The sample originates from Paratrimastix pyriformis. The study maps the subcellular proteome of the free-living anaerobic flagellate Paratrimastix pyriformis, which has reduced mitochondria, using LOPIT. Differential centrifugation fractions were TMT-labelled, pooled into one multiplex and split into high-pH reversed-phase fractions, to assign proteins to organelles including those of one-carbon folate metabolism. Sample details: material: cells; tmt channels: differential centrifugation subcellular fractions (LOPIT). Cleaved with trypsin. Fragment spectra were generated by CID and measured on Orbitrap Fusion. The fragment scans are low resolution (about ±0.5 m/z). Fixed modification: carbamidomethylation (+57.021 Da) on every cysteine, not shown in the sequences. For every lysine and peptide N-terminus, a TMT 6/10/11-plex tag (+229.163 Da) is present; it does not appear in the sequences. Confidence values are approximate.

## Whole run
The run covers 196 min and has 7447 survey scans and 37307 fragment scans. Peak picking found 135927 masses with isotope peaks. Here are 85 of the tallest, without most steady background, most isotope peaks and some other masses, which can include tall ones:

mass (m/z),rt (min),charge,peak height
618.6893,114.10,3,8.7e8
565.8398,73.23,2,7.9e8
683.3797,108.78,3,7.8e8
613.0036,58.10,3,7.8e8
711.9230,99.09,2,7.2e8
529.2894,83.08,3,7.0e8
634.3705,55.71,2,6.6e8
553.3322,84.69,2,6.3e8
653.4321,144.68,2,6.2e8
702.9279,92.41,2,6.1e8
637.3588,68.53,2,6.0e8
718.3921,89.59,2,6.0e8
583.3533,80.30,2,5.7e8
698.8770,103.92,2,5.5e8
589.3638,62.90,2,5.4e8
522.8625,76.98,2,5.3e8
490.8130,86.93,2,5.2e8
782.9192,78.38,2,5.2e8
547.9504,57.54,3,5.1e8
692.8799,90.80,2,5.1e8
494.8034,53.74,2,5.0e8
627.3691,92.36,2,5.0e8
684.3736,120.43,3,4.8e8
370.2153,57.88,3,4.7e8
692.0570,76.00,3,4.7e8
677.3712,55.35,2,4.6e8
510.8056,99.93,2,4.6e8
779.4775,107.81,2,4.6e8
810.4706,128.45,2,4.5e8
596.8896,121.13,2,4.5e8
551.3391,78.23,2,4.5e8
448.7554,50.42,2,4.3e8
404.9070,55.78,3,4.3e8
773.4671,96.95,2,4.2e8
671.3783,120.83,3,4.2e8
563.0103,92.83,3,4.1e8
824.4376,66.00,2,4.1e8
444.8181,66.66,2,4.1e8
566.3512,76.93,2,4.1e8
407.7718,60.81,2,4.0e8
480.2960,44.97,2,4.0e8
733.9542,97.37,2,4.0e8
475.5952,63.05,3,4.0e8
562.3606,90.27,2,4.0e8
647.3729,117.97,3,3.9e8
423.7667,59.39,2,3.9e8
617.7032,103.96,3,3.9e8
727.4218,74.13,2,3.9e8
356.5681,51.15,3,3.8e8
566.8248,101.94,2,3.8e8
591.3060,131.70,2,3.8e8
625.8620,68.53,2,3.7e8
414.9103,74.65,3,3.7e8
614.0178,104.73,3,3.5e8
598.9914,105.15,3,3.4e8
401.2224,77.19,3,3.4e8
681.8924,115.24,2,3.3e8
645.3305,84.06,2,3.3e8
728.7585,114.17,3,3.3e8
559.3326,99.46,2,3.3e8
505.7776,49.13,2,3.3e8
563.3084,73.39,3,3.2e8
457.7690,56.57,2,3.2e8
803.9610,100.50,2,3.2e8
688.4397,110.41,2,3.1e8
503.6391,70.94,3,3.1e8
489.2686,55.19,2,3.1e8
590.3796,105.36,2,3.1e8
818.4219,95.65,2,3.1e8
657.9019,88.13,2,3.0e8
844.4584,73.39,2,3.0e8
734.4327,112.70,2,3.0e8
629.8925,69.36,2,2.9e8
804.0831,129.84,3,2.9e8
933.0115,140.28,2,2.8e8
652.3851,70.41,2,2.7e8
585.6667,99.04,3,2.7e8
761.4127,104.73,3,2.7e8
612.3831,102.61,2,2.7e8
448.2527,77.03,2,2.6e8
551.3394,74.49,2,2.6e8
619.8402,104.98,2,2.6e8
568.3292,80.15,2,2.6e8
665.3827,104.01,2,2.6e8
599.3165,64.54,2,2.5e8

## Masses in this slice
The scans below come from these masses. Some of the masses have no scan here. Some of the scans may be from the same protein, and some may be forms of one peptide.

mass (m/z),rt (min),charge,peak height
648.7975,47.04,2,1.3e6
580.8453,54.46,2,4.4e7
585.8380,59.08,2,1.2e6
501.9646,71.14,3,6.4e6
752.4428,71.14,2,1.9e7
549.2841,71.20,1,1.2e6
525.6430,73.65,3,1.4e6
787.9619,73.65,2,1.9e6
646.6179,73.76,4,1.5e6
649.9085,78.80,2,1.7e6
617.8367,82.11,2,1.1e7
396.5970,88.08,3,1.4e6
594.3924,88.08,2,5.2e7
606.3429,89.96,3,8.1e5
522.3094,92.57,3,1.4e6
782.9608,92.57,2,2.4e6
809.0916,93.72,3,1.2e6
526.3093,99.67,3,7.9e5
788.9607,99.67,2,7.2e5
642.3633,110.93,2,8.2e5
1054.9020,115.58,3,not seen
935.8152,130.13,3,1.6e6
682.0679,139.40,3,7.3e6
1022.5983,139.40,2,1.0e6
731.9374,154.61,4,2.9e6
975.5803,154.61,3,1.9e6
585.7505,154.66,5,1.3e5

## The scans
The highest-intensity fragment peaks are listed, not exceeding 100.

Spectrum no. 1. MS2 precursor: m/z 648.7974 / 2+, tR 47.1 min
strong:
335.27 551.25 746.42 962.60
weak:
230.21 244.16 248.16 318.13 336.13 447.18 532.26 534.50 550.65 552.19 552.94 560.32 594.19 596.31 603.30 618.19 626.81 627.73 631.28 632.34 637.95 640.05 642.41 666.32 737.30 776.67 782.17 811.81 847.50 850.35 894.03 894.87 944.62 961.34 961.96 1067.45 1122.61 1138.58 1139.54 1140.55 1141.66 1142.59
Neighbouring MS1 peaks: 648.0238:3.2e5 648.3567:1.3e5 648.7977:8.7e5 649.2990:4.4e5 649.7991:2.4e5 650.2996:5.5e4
Possible identities:
1. GCLADTDCR [99%]
Peak identities: 962.60 b_7+; 335.27 y_2+; 746.42 b_5+; 551.25 y_4+; 631.28 b_4+; 640.05 precursor-H2O++; 603.30 a_4+; 318.13 y_2-NH3+; 560.32 b_3+; 847.50 b_6+; 1122.61 b_8+; 447.18 b_2+; 632.34 b_4+ isotope; 552.19 y_4+ isotope

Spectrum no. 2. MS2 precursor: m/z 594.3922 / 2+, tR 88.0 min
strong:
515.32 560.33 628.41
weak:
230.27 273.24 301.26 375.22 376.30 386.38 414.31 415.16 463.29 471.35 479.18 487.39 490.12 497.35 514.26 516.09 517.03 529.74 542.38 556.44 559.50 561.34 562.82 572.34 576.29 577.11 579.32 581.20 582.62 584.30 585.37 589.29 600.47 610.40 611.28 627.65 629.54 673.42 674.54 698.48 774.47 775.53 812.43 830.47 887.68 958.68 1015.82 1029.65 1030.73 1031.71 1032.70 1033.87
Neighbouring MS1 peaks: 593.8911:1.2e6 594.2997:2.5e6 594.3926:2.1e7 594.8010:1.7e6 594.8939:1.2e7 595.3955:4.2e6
Possible identities:
1. ALTIPSK [99%]
Peak identities: 560.33 y_3+; 628.41 b_4+; 515.32 b_3+; 774.47 y_5+; 414.31 b_2+; 610.40 b_4-H2O+; 301.26 b_1+; 585.37 precursor-H2O++; 673.42 y_4+; 887.68 y_6+; 376.30 y_1+; 497.35 b_3-H2O+; 561.34 y_3+ isotope; 273.24 a_1+; 600.47 a_4+; 386.38 a_2+; 463.29 y_2+; 629.54 b_4+ isotope; 812.43 b_6+; 487.39 a_3+; 775.53 y_5+ isotope; 611.28 b_4-H2O+ isotope; 415.16 b_2+ isotope; 674.54 y_4+ isotope

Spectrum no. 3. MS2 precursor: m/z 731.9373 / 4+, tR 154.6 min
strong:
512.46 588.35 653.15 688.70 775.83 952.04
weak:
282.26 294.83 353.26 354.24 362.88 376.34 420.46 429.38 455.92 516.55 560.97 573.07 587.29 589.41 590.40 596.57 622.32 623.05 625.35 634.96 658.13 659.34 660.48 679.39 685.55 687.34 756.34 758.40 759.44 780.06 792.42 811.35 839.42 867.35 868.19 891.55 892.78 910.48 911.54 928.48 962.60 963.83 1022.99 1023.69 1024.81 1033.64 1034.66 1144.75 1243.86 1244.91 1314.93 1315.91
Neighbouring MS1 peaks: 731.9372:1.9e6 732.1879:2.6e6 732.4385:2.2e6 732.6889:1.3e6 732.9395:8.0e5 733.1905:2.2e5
Possible identities:
1. GAAPVVDALPAIAPPVQTVGLVAPDK [99%]
Peak identities: 688.70 b_13++; 775.83 y_13++; 588.35 y_3+; 653.15 b_12++; 952.04 y_17++; 512.46 b_9++; 1023.69 b_9+; 455.92 b_8++ or y_7-H2O++; 811.35 y_14++ or a_7+; 1024.81 b_9+ isotope; 659.34 y_4+; 596.57 b_11++; 589.41 y_3+ isotope; 660.48 y_4+ isotope; 625.35 b_5+; 758.40 y_5+; 429.38 b_3+; 759.44 y_5+ isotope

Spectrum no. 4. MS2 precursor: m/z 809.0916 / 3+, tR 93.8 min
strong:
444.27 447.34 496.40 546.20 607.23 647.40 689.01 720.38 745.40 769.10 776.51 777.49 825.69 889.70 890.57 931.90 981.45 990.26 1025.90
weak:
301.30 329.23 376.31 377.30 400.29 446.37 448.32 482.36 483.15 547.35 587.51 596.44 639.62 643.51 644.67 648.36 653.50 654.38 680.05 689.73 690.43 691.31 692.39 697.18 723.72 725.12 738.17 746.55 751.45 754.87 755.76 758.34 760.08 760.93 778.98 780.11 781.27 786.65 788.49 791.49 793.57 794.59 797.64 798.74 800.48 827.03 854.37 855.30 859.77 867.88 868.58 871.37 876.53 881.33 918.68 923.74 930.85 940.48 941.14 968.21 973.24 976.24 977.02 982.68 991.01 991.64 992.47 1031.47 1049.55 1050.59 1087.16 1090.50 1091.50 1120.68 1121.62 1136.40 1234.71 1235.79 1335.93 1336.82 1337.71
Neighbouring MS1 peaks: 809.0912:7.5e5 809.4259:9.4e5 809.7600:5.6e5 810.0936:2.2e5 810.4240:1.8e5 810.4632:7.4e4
Possible identities:
1. QGFEYHVTNACLETVAK [99%]
Peak identities: 447.34 y_2+; 769.10 b_11++; 689.01 b_10++; 546.20 y_3+ or b_7++; 889.70 y_6+; 1025.90 b_16++; 990.26 b_15++; 647.40 y_4+; 776.51 y_5+; 496.40 b_6++; 825.69 b_12++; 376.31 y_1+; 940.48 b_14++; 1049.55 y_7+; 596.44 b_8++; 691.31 b_4+; 653.50 b_9++; 854.37 b_5+; 1050.59 y_7+ isotope; 1335.93 y_10+; 448.32 y_2+ isotope; 991.64 b_6+; 648.36 y_4+ isotope; 1336.82 y_10+ isotope; 1090.50 b_7+; 1120.68 y_8+; 855.30 b_5+ isotope; 1234.71 y_9+; 1235.79 y_9+ isotope; 377.30 y_1+ isotope; 1121.62 y_8+ isotope; 786.65 y_12++; 992.47 b_6+ isotope

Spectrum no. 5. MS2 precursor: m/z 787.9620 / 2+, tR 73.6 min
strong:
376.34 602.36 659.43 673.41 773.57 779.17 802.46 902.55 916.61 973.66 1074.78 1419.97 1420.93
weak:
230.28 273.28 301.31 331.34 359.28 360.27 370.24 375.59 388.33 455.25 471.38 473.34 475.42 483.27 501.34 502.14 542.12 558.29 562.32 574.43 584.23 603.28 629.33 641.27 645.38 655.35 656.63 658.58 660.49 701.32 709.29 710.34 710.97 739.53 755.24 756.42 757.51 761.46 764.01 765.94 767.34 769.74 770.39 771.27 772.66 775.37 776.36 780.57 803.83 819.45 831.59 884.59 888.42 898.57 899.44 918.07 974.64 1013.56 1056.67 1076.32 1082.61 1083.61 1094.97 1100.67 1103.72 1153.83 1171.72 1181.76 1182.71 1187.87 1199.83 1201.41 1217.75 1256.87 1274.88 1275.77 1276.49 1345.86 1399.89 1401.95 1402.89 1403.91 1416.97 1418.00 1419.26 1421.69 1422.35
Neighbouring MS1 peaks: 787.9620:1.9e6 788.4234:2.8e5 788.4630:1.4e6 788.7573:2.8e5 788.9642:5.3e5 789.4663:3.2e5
Possible identities:
1. ASLTAENPSVK [99%]
Peak identities: 659.43 y_4+; 916.61 b_7+; 779.17 precursor-H2O++; 773.57 y_5+; 802.46 b_6+; 1074.78 y_8+; 376.34 y_1+; 673.41 b_5+; 602.36 b_4+; 973.66 y_7+; 902.55 y_6+; 501.34 b_3+; 1274.88 y_10+; 1199.83 b_10+; 388.33 b_2+; 475.42 y_2+; 1181.76 b_10-H2O+; 301.31 b_1+; 1187.87 y_9+; 1100.67 b_9+; 473.34 a_3+; 756.42 y_5-NH3+; 655.35 b_5-H2O+; 660.49 y_4+ isotope; 562.32 y_3+; 884.59 y_6-H2O+; 273.28 a_1+; 899.44 b_7-NH3+; 1171.72 a_10+; 1082.61 b_9-H2O+; 483.27 b_3-H2O+; 360.27 a_2+; 370.24 b_2-H2O+; 757.51 y_5-NH3+ isotope; 1013.56 b_8+; 502.14 b_3+ isotope; 898.57 b_7-H2O+; 574.43 a_4+; 974.64 y_7+ isotope; 603.28 b_4+ isotope; 1275.77 y_10+ isotope; 1056.67 y_8-H2O+

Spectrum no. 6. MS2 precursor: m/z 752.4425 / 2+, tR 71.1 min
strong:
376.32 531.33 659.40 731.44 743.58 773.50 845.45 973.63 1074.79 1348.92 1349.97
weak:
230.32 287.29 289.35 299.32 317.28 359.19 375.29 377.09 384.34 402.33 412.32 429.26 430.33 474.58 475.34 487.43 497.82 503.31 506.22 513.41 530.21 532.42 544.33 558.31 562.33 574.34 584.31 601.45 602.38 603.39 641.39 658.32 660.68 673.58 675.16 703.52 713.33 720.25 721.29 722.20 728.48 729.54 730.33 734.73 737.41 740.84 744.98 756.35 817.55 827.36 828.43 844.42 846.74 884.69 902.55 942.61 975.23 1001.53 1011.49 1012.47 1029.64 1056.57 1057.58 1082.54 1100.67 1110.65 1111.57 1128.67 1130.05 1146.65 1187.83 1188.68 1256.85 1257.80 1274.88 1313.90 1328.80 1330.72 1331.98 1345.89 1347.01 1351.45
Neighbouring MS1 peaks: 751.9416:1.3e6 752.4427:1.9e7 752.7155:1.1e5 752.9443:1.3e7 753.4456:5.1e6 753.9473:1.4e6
Compared with scan 5, the neutral mass is about 71.04 Da lighter. The peaks in common include that scan's y_2+, y_3+, y_4+, y_5+, y_6+, y_7+, y_8+ and y_9+. Shifted by that mass: scan 5's b_2+ to 317.28 (b_1+ here), b_3+ to 430.33 (b_2+ here), b_4+ to 531.33 (b_3+ here), b_5+ to 602.38 (b_4+ here), b_6+ to 731.44 (b_5+ here).
Possible identities:
1. SLTAENPSVK [99%]
Peak identities: 659.40 y_4+; 743.58 precursor-H2O++; 845.45 b_6+; 731.44 b_5+; 773.50 y_5+; 376.32 y_1+; 1074.79 y_8+; 973.63 y_7+; 531.33 b_3+; 902.55 y_6+; 602.38 b_4+; 1128.67 b_9+; 430.33 b_2+; 317.28 b_1+; 1110.65 b_9-H2O+; 1187.83 y_9+; 1029.64 b_8+; 475.34 y_2+; 703.52 a_5+; 817.55 a_6+; 562.33 y_3+; 402.33 a_2+; 487.43 y_7++; 641.39 y_4-H2O+; 584.31 b_4-H2O+; 884.69 y_6-H2O+; 1100.67 a_9+; 289.35 a_1+; 828.43 b_6-NH3+; 412.32 b_2-H2O+; 574.34 a_4+; 503.31 a_3+; 1011.49 b_8-H2O+; 513.41 b_3-H2O+; 942.61 b_7+; 1056.57 y_8-H2O+; 532.42 b_3+ isotope; 603.39 b_4+ isotope; 1188.68 y_9+ isotope

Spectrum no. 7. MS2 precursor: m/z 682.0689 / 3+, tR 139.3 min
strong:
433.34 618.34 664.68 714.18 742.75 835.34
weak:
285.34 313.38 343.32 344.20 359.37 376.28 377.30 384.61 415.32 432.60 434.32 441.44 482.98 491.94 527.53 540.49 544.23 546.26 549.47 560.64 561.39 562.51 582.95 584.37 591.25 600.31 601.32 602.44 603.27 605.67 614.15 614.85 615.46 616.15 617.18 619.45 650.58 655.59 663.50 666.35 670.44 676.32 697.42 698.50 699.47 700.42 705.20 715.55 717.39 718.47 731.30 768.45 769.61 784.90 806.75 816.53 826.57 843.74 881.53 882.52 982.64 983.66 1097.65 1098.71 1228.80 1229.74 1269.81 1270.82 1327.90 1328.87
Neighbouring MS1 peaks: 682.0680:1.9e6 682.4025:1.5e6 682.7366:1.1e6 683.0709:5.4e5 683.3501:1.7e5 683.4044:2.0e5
Possible identities:
1. LPSGLAITDMVVGQGK [99%]
Peak identities: 664.68 b_11++; 714.18 b_12++; 618.34 y_4+; 433.34 y_2+; 835.34 b_15++; 742.75 b_13++; 614.85 b_10++; 561.39 y_3+; 619.45 y_4+ isotope; 549.47 b_9++; 717.39 y_5+; 441.44 b_7++; 376.28 y_1+; 434.32 y_2+ isotope; 718.47 y_5+ isotope; 540.49 b_9-H2O++; 768.45 b_6+; 343.32 b_1+; 881.53 b_7+; 601.32 y_4-NH3+; 562.51 y_3+ isotope; 482.98 b_8-H2O++; 491.94 b_8++; 882.52 b_7+ isotope; 1097.65 b_9+; 697.42 b_5+; 816.53 y_6+; 1098.71 b_9+ isotope; 377.30 y_1+ isotope; 1228.80 b_10+; 700.42 y_5-NH3+; 600.31 y_4-H2O+; 769.61 b_6+ isotope; 602.44 y_4-NH3+ isotope; 1229.74 b_10+ isotope; 698.50 b_5+ isotope; 982.64 b_8+

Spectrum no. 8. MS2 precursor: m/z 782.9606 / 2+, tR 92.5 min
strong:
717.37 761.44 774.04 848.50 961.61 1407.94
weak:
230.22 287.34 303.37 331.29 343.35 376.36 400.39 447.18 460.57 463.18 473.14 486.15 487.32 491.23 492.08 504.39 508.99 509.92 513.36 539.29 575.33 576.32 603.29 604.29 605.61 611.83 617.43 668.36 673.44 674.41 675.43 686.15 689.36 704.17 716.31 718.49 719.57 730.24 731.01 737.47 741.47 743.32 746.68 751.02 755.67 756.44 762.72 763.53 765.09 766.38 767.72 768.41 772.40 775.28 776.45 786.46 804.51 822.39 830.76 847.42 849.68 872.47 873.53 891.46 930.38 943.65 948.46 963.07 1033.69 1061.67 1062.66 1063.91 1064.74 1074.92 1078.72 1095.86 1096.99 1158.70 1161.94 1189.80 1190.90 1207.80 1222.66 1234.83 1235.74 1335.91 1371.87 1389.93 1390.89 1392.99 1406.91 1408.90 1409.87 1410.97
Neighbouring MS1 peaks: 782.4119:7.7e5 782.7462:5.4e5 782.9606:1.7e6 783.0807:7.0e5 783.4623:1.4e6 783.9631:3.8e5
Possible identities:
1. TCILSSGLQK [99%]
Peak identities: 761.44 y_5+; 774.04 precursor-H2O++; 848.50 y_6+; 717.37 b_4+; 961.61 y_7+; 604.29 b_3+; 674.41 y_4+; 1189.80 b_9+; 376.36 y_1+; 1234.83 y_9+; 804.51 b_5+; 491.23 b_2+; 1074.92 y_8+; 1061.67 b_8+; 576.32 a_3+; 504.39 y_2+; 891.46 b_6+; 948.46 b_7+; 331.29 b_1+; 617.43 y_3+; 873.53 b_6-H2O+; 849.68 y_6+ isotope; 689.36 a_4+; 487.32 y_2-NH3+; 463.18 a_2+; 1190.90 b_9+ isotope; 1033.69 a_8+; 303.37 a_1+; 1062.66 b_8+ isotope; 492.08 b_2+ isotope; 718.49 b_4+ isotope; 1235.74 y_9+ isotope; 675.43 y_4+ isotope

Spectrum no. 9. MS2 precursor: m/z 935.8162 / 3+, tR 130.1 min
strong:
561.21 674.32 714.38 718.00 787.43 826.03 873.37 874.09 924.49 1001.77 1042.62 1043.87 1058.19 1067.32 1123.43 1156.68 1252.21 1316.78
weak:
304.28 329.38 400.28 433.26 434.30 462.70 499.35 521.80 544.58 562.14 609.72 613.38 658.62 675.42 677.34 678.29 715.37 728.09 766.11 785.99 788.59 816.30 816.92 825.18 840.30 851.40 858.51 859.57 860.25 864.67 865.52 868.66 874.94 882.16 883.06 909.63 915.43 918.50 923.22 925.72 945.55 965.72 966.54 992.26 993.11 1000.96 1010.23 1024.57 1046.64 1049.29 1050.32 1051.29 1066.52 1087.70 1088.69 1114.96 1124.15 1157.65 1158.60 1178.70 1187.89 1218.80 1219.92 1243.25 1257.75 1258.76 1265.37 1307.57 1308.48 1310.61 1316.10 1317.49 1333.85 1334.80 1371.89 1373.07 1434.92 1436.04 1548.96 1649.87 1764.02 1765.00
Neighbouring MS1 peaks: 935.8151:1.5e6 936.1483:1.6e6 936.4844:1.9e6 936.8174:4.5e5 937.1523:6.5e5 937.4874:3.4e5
Possible identities:
1. VAVNTPLYMDTNTNPSAILQEER [99%]
Peak identities: 1042.62 y_9+; 924.49 b_7+; 674.32 y_5+; 787.43 y_6+; 714.38 b_5+; 561.21 y_4+; 718.00 b_11++; 1156.68 y_10+; 1123.43 b_19++; 1087.70 b_8+; 1157.65 y_10+ isotope; 1066.52 b_18++; 1218.80 b_9+; 675.42 y_5+ isotope; 1088.69 b_8+ isotope; 433.26 y_3+; 1219.92 b_9+ isotope; 858.51 y_7+; 788.59 y_6+ isotope; 562.14 y_4+ isotope; 715.37 b_5+ isotope; 1010.23 b_17++; 1000.96 b_17-H2O++; 521.80 y_9++; 1765.00 b_14+ isotope; 1257.75 y_11+; 1333.85 b_10+; 1764.02 b_14+; 1434.92 b_11+; 499.35 b_3+; 859.57 y_7+ isotope; 860.25 y_15++; 613.38 b_4+; 1436.04 b_11+ isotope; 1334.80 b_10+ isotope; 677.34 y_12-H2O++; 945.55 y_8+; 965.72 b_16-H2O++; 434.30 y_3+ isotope; 400.28 b_2+; 1258.76 y_11+ isotope; 304.28 y_2+; 766.11 b_12-H2O++; 1316.10 b_22++; 1024.57 y_9-H2O+; 728.09 y_13-H2O++; 329.38 b_1+; 1046.64 y_18++; 1649.87 b_13+; 1548.96 b_12+

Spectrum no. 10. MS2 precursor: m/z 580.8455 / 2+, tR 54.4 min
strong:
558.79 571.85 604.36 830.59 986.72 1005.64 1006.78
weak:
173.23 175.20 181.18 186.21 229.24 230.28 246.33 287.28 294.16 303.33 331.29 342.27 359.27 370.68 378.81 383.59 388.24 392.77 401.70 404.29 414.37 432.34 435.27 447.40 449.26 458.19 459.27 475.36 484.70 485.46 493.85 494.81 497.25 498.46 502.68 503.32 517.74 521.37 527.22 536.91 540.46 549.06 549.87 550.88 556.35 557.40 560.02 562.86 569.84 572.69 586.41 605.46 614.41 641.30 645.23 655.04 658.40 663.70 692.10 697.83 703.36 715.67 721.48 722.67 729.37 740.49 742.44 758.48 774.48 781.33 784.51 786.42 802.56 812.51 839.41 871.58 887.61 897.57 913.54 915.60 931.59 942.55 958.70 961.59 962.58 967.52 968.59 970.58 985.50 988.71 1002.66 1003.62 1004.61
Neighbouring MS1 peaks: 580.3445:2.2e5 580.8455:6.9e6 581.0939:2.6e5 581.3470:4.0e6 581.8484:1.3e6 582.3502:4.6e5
Possible identities:
1. TTATPTLAR [99%]
Peak identities: 571.85 precursor-H2O++; 604.36 b_4+; 830.59 y_8+; 986.72 b_8+; 802.56 b_6+; 915.60 b_7+; 557.40 y_5+; 729.37 y_7+; 503.32 b_3+; 784.51 b_6-H2O+; 331.29 b_1+; 658.40 y_6+; 175.20 y_1+; 432.34 b_2+; 303.33 a_1+; 540.46 y_5-NH3+; 342.27 y_3-NH3+; 887.61 a_7+; 229.24 y_2-NH3+; 586.41 b_4-H2O+; 897.57 b_7-H2O+; 475.36 a_3+; 968.59 b_8-H2O+; 404.29 a_2+; 605.46 b_4+ isotope

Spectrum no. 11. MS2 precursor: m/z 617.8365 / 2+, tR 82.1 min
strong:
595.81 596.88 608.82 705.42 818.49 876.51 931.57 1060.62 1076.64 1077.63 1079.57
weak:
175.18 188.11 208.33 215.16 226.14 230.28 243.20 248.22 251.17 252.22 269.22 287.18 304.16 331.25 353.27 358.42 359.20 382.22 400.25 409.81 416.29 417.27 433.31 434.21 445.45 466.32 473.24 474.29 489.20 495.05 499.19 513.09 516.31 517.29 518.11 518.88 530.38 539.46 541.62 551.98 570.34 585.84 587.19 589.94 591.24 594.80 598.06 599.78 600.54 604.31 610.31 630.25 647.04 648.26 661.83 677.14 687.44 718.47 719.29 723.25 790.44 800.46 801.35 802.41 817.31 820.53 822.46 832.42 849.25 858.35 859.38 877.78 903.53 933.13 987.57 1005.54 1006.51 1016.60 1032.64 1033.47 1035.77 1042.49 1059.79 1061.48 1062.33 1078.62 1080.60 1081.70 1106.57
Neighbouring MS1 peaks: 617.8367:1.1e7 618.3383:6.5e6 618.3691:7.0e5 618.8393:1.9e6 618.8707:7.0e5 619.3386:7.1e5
Possible identities:
1. EGTMGLLER [99%]
Peak identities: 818.49 b_6+; 1060.62 b_8+; 608.82 precursor-H2O++; 931.57 b_7+; 876.51 y_8+; 705.42 b_5+; 359.20 b_1+; 517.29 b_3+; 790.44 a_6+; 331.25 a_1+; 648.26 b_4+; 400.25 y_3-NH3+; 718.47 y_6+; 287.18 y_2-NH3+; 416.29 b_2+; 1032.64 a_8+; 175.18 y_1+; 1061.48 b_8+ isotope; 530.38 y_4+; 417.27 y_3+; 903.53 a_7+; 304.16 y_2+; 570.34 y_5-NH3+; 518.11 b_3+ isotope; 719.29 y_6+ isotope

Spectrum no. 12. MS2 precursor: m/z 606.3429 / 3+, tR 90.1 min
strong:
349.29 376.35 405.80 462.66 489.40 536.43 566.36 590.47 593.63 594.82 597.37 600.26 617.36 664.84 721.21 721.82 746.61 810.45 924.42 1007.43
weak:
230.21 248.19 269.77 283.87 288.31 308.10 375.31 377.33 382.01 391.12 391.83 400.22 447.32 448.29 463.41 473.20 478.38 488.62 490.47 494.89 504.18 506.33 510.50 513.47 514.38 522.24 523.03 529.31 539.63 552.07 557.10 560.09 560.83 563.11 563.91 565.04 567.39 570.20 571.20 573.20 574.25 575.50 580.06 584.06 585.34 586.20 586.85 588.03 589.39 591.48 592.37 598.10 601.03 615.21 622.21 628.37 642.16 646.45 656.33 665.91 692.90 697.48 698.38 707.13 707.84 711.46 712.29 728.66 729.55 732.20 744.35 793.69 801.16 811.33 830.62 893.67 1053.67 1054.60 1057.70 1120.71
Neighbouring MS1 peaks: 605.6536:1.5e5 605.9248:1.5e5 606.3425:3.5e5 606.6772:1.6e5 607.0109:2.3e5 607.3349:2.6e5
Possible identities: not identified

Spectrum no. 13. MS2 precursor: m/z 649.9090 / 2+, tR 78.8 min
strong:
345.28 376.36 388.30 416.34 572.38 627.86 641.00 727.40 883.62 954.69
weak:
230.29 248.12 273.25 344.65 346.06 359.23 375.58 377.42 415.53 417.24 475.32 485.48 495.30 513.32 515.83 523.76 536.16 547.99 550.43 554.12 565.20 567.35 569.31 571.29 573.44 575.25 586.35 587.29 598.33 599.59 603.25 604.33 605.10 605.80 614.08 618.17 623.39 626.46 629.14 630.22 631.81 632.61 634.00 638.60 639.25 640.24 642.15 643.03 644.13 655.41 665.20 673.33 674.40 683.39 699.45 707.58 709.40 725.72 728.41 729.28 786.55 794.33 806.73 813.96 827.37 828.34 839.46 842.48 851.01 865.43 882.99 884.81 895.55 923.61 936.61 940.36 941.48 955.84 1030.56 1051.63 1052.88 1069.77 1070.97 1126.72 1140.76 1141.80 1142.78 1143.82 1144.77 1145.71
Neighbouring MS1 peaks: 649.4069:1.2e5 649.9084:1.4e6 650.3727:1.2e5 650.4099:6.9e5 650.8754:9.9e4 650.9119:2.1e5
Possible identities:
1. DAPLTPVK [99%]
Peak identities: 572.38 y_3+; 883.62 y_6+; 416.34 b_2+; 345.28 b_1+; 727.40 b_5+; 641.00 precursor-H2O++; 376.36 y_1+; 954.69 y_7+; 388.30 a_2+; 626.46 b_4+; 673.33 y_4+; 923.61 b_7+; 513.32 b_3+; 699.45 a_5+; 786.55 y_5+; 884.81 y_6+ isotope; 709.40 b_5-H2O+; 475.32 y_2+; 573.44 y_3+ isotope; 728.41 b_5+ isotope; 417.24 b_2+ isotope; 674.40 y_4+ isotope; 936.61 y_7-H2O+; 377.42 y_1+ isotope; 655.41 y_4-H2O+; 485.48 a_3+; 955.84 y_7+ isotope

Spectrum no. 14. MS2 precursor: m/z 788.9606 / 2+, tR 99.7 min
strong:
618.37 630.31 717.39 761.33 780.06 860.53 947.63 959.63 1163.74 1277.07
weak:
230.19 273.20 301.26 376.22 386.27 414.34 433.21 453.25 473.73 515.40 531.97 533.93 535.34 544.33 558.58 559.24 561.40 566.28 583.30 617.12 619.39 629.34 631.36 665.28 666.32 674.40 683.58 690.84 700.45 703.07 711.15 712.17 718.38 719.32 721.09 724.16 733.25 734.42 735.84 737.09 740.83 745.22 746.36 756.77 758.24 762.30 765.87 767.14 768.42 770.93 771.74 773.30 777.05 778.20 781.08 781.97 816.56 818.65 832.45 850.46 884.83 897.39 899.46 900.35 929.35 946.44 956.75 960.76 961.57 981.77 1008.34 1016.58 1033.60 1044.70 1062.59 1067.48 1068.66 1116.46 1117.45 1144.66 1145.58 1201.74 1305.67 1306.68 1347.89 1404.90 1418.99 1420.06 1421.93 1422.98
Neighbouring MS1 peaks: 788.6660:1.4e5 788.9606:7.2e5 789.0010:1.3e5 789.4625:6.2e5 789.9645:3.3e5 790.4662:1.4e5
Compared with scan 7, this peptide measures about 467.28 Da lighter. Shared peaks include that scan's y_1+, y_2+, y_3+, y_4+, y_5+ and y_6+. Shifted by that mass: that scan's b_6+ to 301.26 (b_1+ here), b_7+ to 414.34 (b_2+ here), b_8+ to 515.40 (b_3+ here), b_9+ to 630.31 (b_4+ here), b_10+ to 761.33 (b_5+ here).
Possible identities:
1. AITDMVVGQGK [99%]
Peak identities: 630.31 b_4+; 947.63 y_7+; 618.37 y_4+; 860.53 b_6+; 717.39 y_5+; 959.63 b_7+; 780.06 precursor-H2O++; 761.33 b_5+; 1163.74 y_9+; 414.34 b_2+; 433.21 y_2+; 816.56 y_6+; 301.26 b_1+; 1062.59 y_8+; 1144.66 b_9+; 1016.58 b_8+; 561.40 y_3+; 376.22 y_1+; 515.40 b_3+; 1201.74 b_10+; 619.39 y_4+ isotope; 544.33 y_3-NH3+; 631.36 b_4+ isotope; 960.76 b_7+ isotope; 718.38 y_5+ isotope; 273.20 a_1+; 762.30 b_5+ isotope; 700.45 y_5-NH3+; 1044.70 y_8-H2O+; 386.27 a_2+

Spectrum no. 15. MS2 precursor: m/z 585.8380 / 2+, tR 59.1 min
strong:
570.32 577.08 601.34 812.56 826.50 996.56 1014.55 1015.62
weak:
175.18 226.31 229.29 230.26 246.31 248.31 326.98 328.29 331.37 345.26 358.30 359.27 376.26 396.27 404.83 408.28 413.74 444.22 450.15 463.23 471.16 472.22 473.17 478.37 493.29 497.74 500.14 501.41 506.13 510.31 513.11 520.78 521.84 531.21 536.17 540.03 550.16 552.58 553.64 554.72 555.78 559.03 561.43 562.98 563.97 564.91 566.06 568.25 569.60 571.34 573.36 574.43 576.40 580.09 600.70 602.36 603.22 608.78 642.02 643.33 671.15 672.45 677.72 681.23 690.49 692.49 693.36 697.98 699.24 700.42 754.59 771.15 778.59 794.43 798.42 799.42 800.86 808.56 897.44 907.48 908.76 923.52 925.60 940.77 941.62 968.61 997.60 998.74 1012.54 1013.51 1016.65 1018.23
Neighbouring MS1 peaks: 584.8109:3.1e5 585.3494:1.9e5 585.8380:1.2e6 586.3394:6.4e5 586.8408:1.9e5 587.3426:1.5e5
Possible identities:
1. EIEPQVAR [99%]
Peak identities: 570.32 y_5+; 601.34 b_3+; 812.56 y_7+; 826.50 b_5+; 996.56 b_7+; 577.08 precursor-H2O++; 359.27 b_1+; 925.60 b_6+; 472.22 b_2+; 573.36 a_3+; 699.24 y_6+; 331.37 a_1+; 571.34 y_5+ isotope; 175.18 y_1+; 444.22 a_2+; 602.36 b_3+ isotope; 997.60 b_7+ isotope; 328.29 y_3-NH3+; 246.31 y_2+; 700.42 y_6+ isotope

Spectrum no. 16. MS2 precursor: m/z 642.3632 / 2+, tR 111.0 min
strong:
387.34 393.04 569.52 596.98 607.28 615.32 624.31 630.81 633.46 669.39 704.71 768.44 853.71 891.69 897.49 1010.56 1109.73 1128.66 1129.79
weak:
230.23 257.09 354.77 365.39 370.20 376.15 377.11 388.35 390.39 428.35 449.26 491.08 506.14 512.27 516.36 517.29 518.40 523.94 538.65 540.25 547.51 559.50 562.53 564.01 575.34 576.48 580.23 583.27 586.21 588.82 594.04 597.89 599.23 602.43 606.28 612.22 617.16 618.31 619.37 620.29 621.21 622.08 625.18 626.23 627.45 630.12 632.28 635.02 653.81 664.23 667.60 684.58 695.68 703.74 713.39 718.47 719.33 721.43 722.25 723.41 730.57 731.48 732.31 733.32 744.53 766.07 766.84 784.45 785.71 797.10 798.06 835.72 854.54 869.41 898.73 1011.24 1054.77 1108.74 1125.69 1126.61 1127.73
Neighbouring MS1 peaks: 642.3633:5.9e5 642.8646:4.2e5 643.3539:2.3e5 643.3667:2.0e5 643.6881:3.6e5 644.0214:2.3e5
Possible identities:
1. YFEVELVR [99%]
Peak identities: 897.49 b_5+; 669.39 b_3+; 615.32 y_5+; 891.69 y_7+; 1010.56 b_6+; 387.34 y_3+; 633.46 precursor-H2O++; 1109.73 b_7+; 768.44 b_4+; 744.53 y_6+; 540.25 b_2+; 516.36 y_4+; 370.20 y_3-NH3+; 512.27 a_2+; 388.35 y_3+ isotope

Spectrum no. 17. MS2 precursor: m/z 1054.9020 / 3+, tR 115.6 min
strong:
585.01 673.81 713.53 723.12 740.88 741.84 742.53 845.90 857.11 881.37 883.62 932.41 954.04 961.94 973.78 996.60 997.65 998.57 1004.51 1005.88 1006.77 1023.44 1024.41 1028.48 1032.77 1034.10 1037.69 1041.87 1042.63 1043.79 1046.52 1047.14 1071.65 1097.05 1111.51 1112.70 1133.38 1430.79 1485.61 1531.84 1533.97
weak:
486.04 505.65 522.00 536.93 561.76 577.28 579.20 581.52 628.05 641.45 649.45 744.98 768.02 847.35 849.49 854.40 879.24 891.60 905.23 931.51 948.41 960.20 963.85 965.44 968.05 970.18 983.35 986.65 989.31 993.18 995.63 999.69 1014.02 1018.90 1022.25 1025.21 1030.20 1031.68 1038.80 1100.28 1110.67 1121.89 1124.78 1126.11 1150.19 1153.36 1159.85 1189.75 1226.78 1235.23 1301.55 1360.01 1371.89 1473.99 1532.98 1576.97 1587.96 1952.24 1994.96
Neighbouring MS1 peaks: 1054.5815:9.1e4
Relative to scan 9, the neutral mass is about 357.26 Da heavier. The peaks in common include scan 9's y_9+, y_9++ and y_18++. Moved by the same mass: that scan's b_5+ to 1071.65 (b_6+ here).
Possible identities:
1. KVAVNTPLYMDTNTNPSAILQEER [85%]
Peak identities: 1042.63 y_9+; 723.12 b_9++; 1004.51 b_14++; 1046.52 y_18++; 1071.65 b_6+; 845.90 b_11++; 1097.05 y_19++; 585.01 b_7++; 486.04 b_5++; 522.00 y_9++; 1153.36 b_17++; 641.45 b_8++; 1994.96 y_17+

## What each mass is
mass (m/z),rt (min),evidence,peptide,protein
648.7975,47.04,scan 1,GCLADTDCR,Glutamate--cysteine ligase (A0ABQ8U3N8)
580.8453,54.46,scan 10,TTATPTLAR,peptidylprolyl isomerase (A0ABQ8USL5)
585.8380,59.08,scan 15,EIEPQVAR,Glutamate--cysteine ligase (A0ABQ8U3N8)
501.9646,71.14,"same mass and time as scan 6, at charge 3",SLTAENPSVK,peptidylprolyl isomerase (A0ABQ8USL5)
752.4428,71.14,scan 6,SLTAENPSVK,peptidylprolyl isomerase (A0ABQ8USL5)
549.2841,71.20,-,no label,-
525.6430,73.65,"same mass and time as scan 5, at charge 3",ASLTAENPSVK,peptidylprolyl isomerase (A0ABQ8USL5)
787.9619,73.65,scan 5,ASLTAENPSVK,peptidylprolyl isomerase (A0ABQ8USL5)
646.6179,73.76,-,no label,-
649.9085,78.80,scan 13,DAPLTPVK,peptidylprolyl isomerase (A0ABQ8USL5)
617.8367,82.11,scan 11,EGTMGLLER,Parkin coregulated protein (A0ABQ8UMG7)
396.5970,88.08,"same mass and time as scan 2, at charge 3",ALTIPSK,peptidylprolyl isomerase (A0ABQ8USL5)
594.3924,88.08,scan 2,ALTIPSK,peptidylprolyl isomerase (A0ABQ8USL5)
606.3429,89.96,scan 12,no label,-
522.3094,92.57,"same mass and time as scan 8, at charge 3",TCILSSGLQK,Parkin coregulated protein (A0ABQ8UMG7)
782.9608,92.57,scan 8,TCILSSGLQK,Parkin coregulated protein (A0ABQ8UMG7)
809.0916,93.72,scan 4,QGFEYHVTNACLETVAK,peptidylprolyl isomerase (A0ABQ8USL5)
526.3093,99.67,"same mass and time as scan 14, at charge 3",AITDMVVGQGK,peptidylprolyl isomerase (A0ABQ8USL5)
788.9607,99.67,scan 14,AITDMVVGQGK,peptidylprolyl isomerase (A0ABQ8USL5)
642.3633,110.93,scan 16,YFEVELVR,peptidylprolyl isomerase (A0ABQ8USL5)
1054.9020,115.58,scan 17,KVAVNTPLYMDTNTNPSAILQEER,Glutamate--cysteine ligase (A0ABQ8U3N8)
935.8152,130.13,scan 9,VAVNTPLYMDTNTNPSAILQEER,Glutamate--cysteine ligase (A0ABQ8U3N8)
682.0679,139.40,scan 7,LPSGLAITDMVVGQGK,peptidylprolyl isomerase (A0ABQ8USL5)
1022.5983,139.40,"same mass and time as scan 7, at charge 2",LPSGLAITDMVVGQGK,peptidylprolyl isomerase (A0ABQ8USL5)
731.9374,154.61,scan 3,GAAPVVDALPAIAPPVQTVGLVAPDK,peptidylprolyl isomerase (A0ABQ8USL5)
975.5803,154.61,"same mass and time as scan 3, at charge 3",GAAPVVDALPAIAPPVQTVGLVAPDK,peptidylprolyl isomerase (A0ABQ8USL5)
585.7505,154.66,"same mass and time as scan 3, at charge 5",GAAPVVDALPAIAPPVQTVGLVAPDK,peptidylprolyl isomerase (A0ABQ8USL5)

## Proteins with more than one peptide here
- Scans 1, 9, 15 and 17: 4 peptides of Glutamate--cysteine ligase (PAPYR_11496, A0ABQ8U3N8). These scans cover residues 15-22, 223-246 and 308-316 of its 614 residues.
- Scans 2, 3, 4, 5, 6, 7, 10, 13, 14 and 16: 10 peptides of peptidylprolyl isomerase (PAPYR_4128, A0ABQ8USL5). These scans cover residues 269-285, 305-315, 351-359, 439-446, 448-473, 554-569, 623-629 and 648-655 of its 656 residues.
- Scans 8 and 11: 2 peptides of Parkin coregulated protein (PAPYR_5638, A0ABQ8UMG7). These scans cover residues 16-25 and 109-117 of its 237 residues.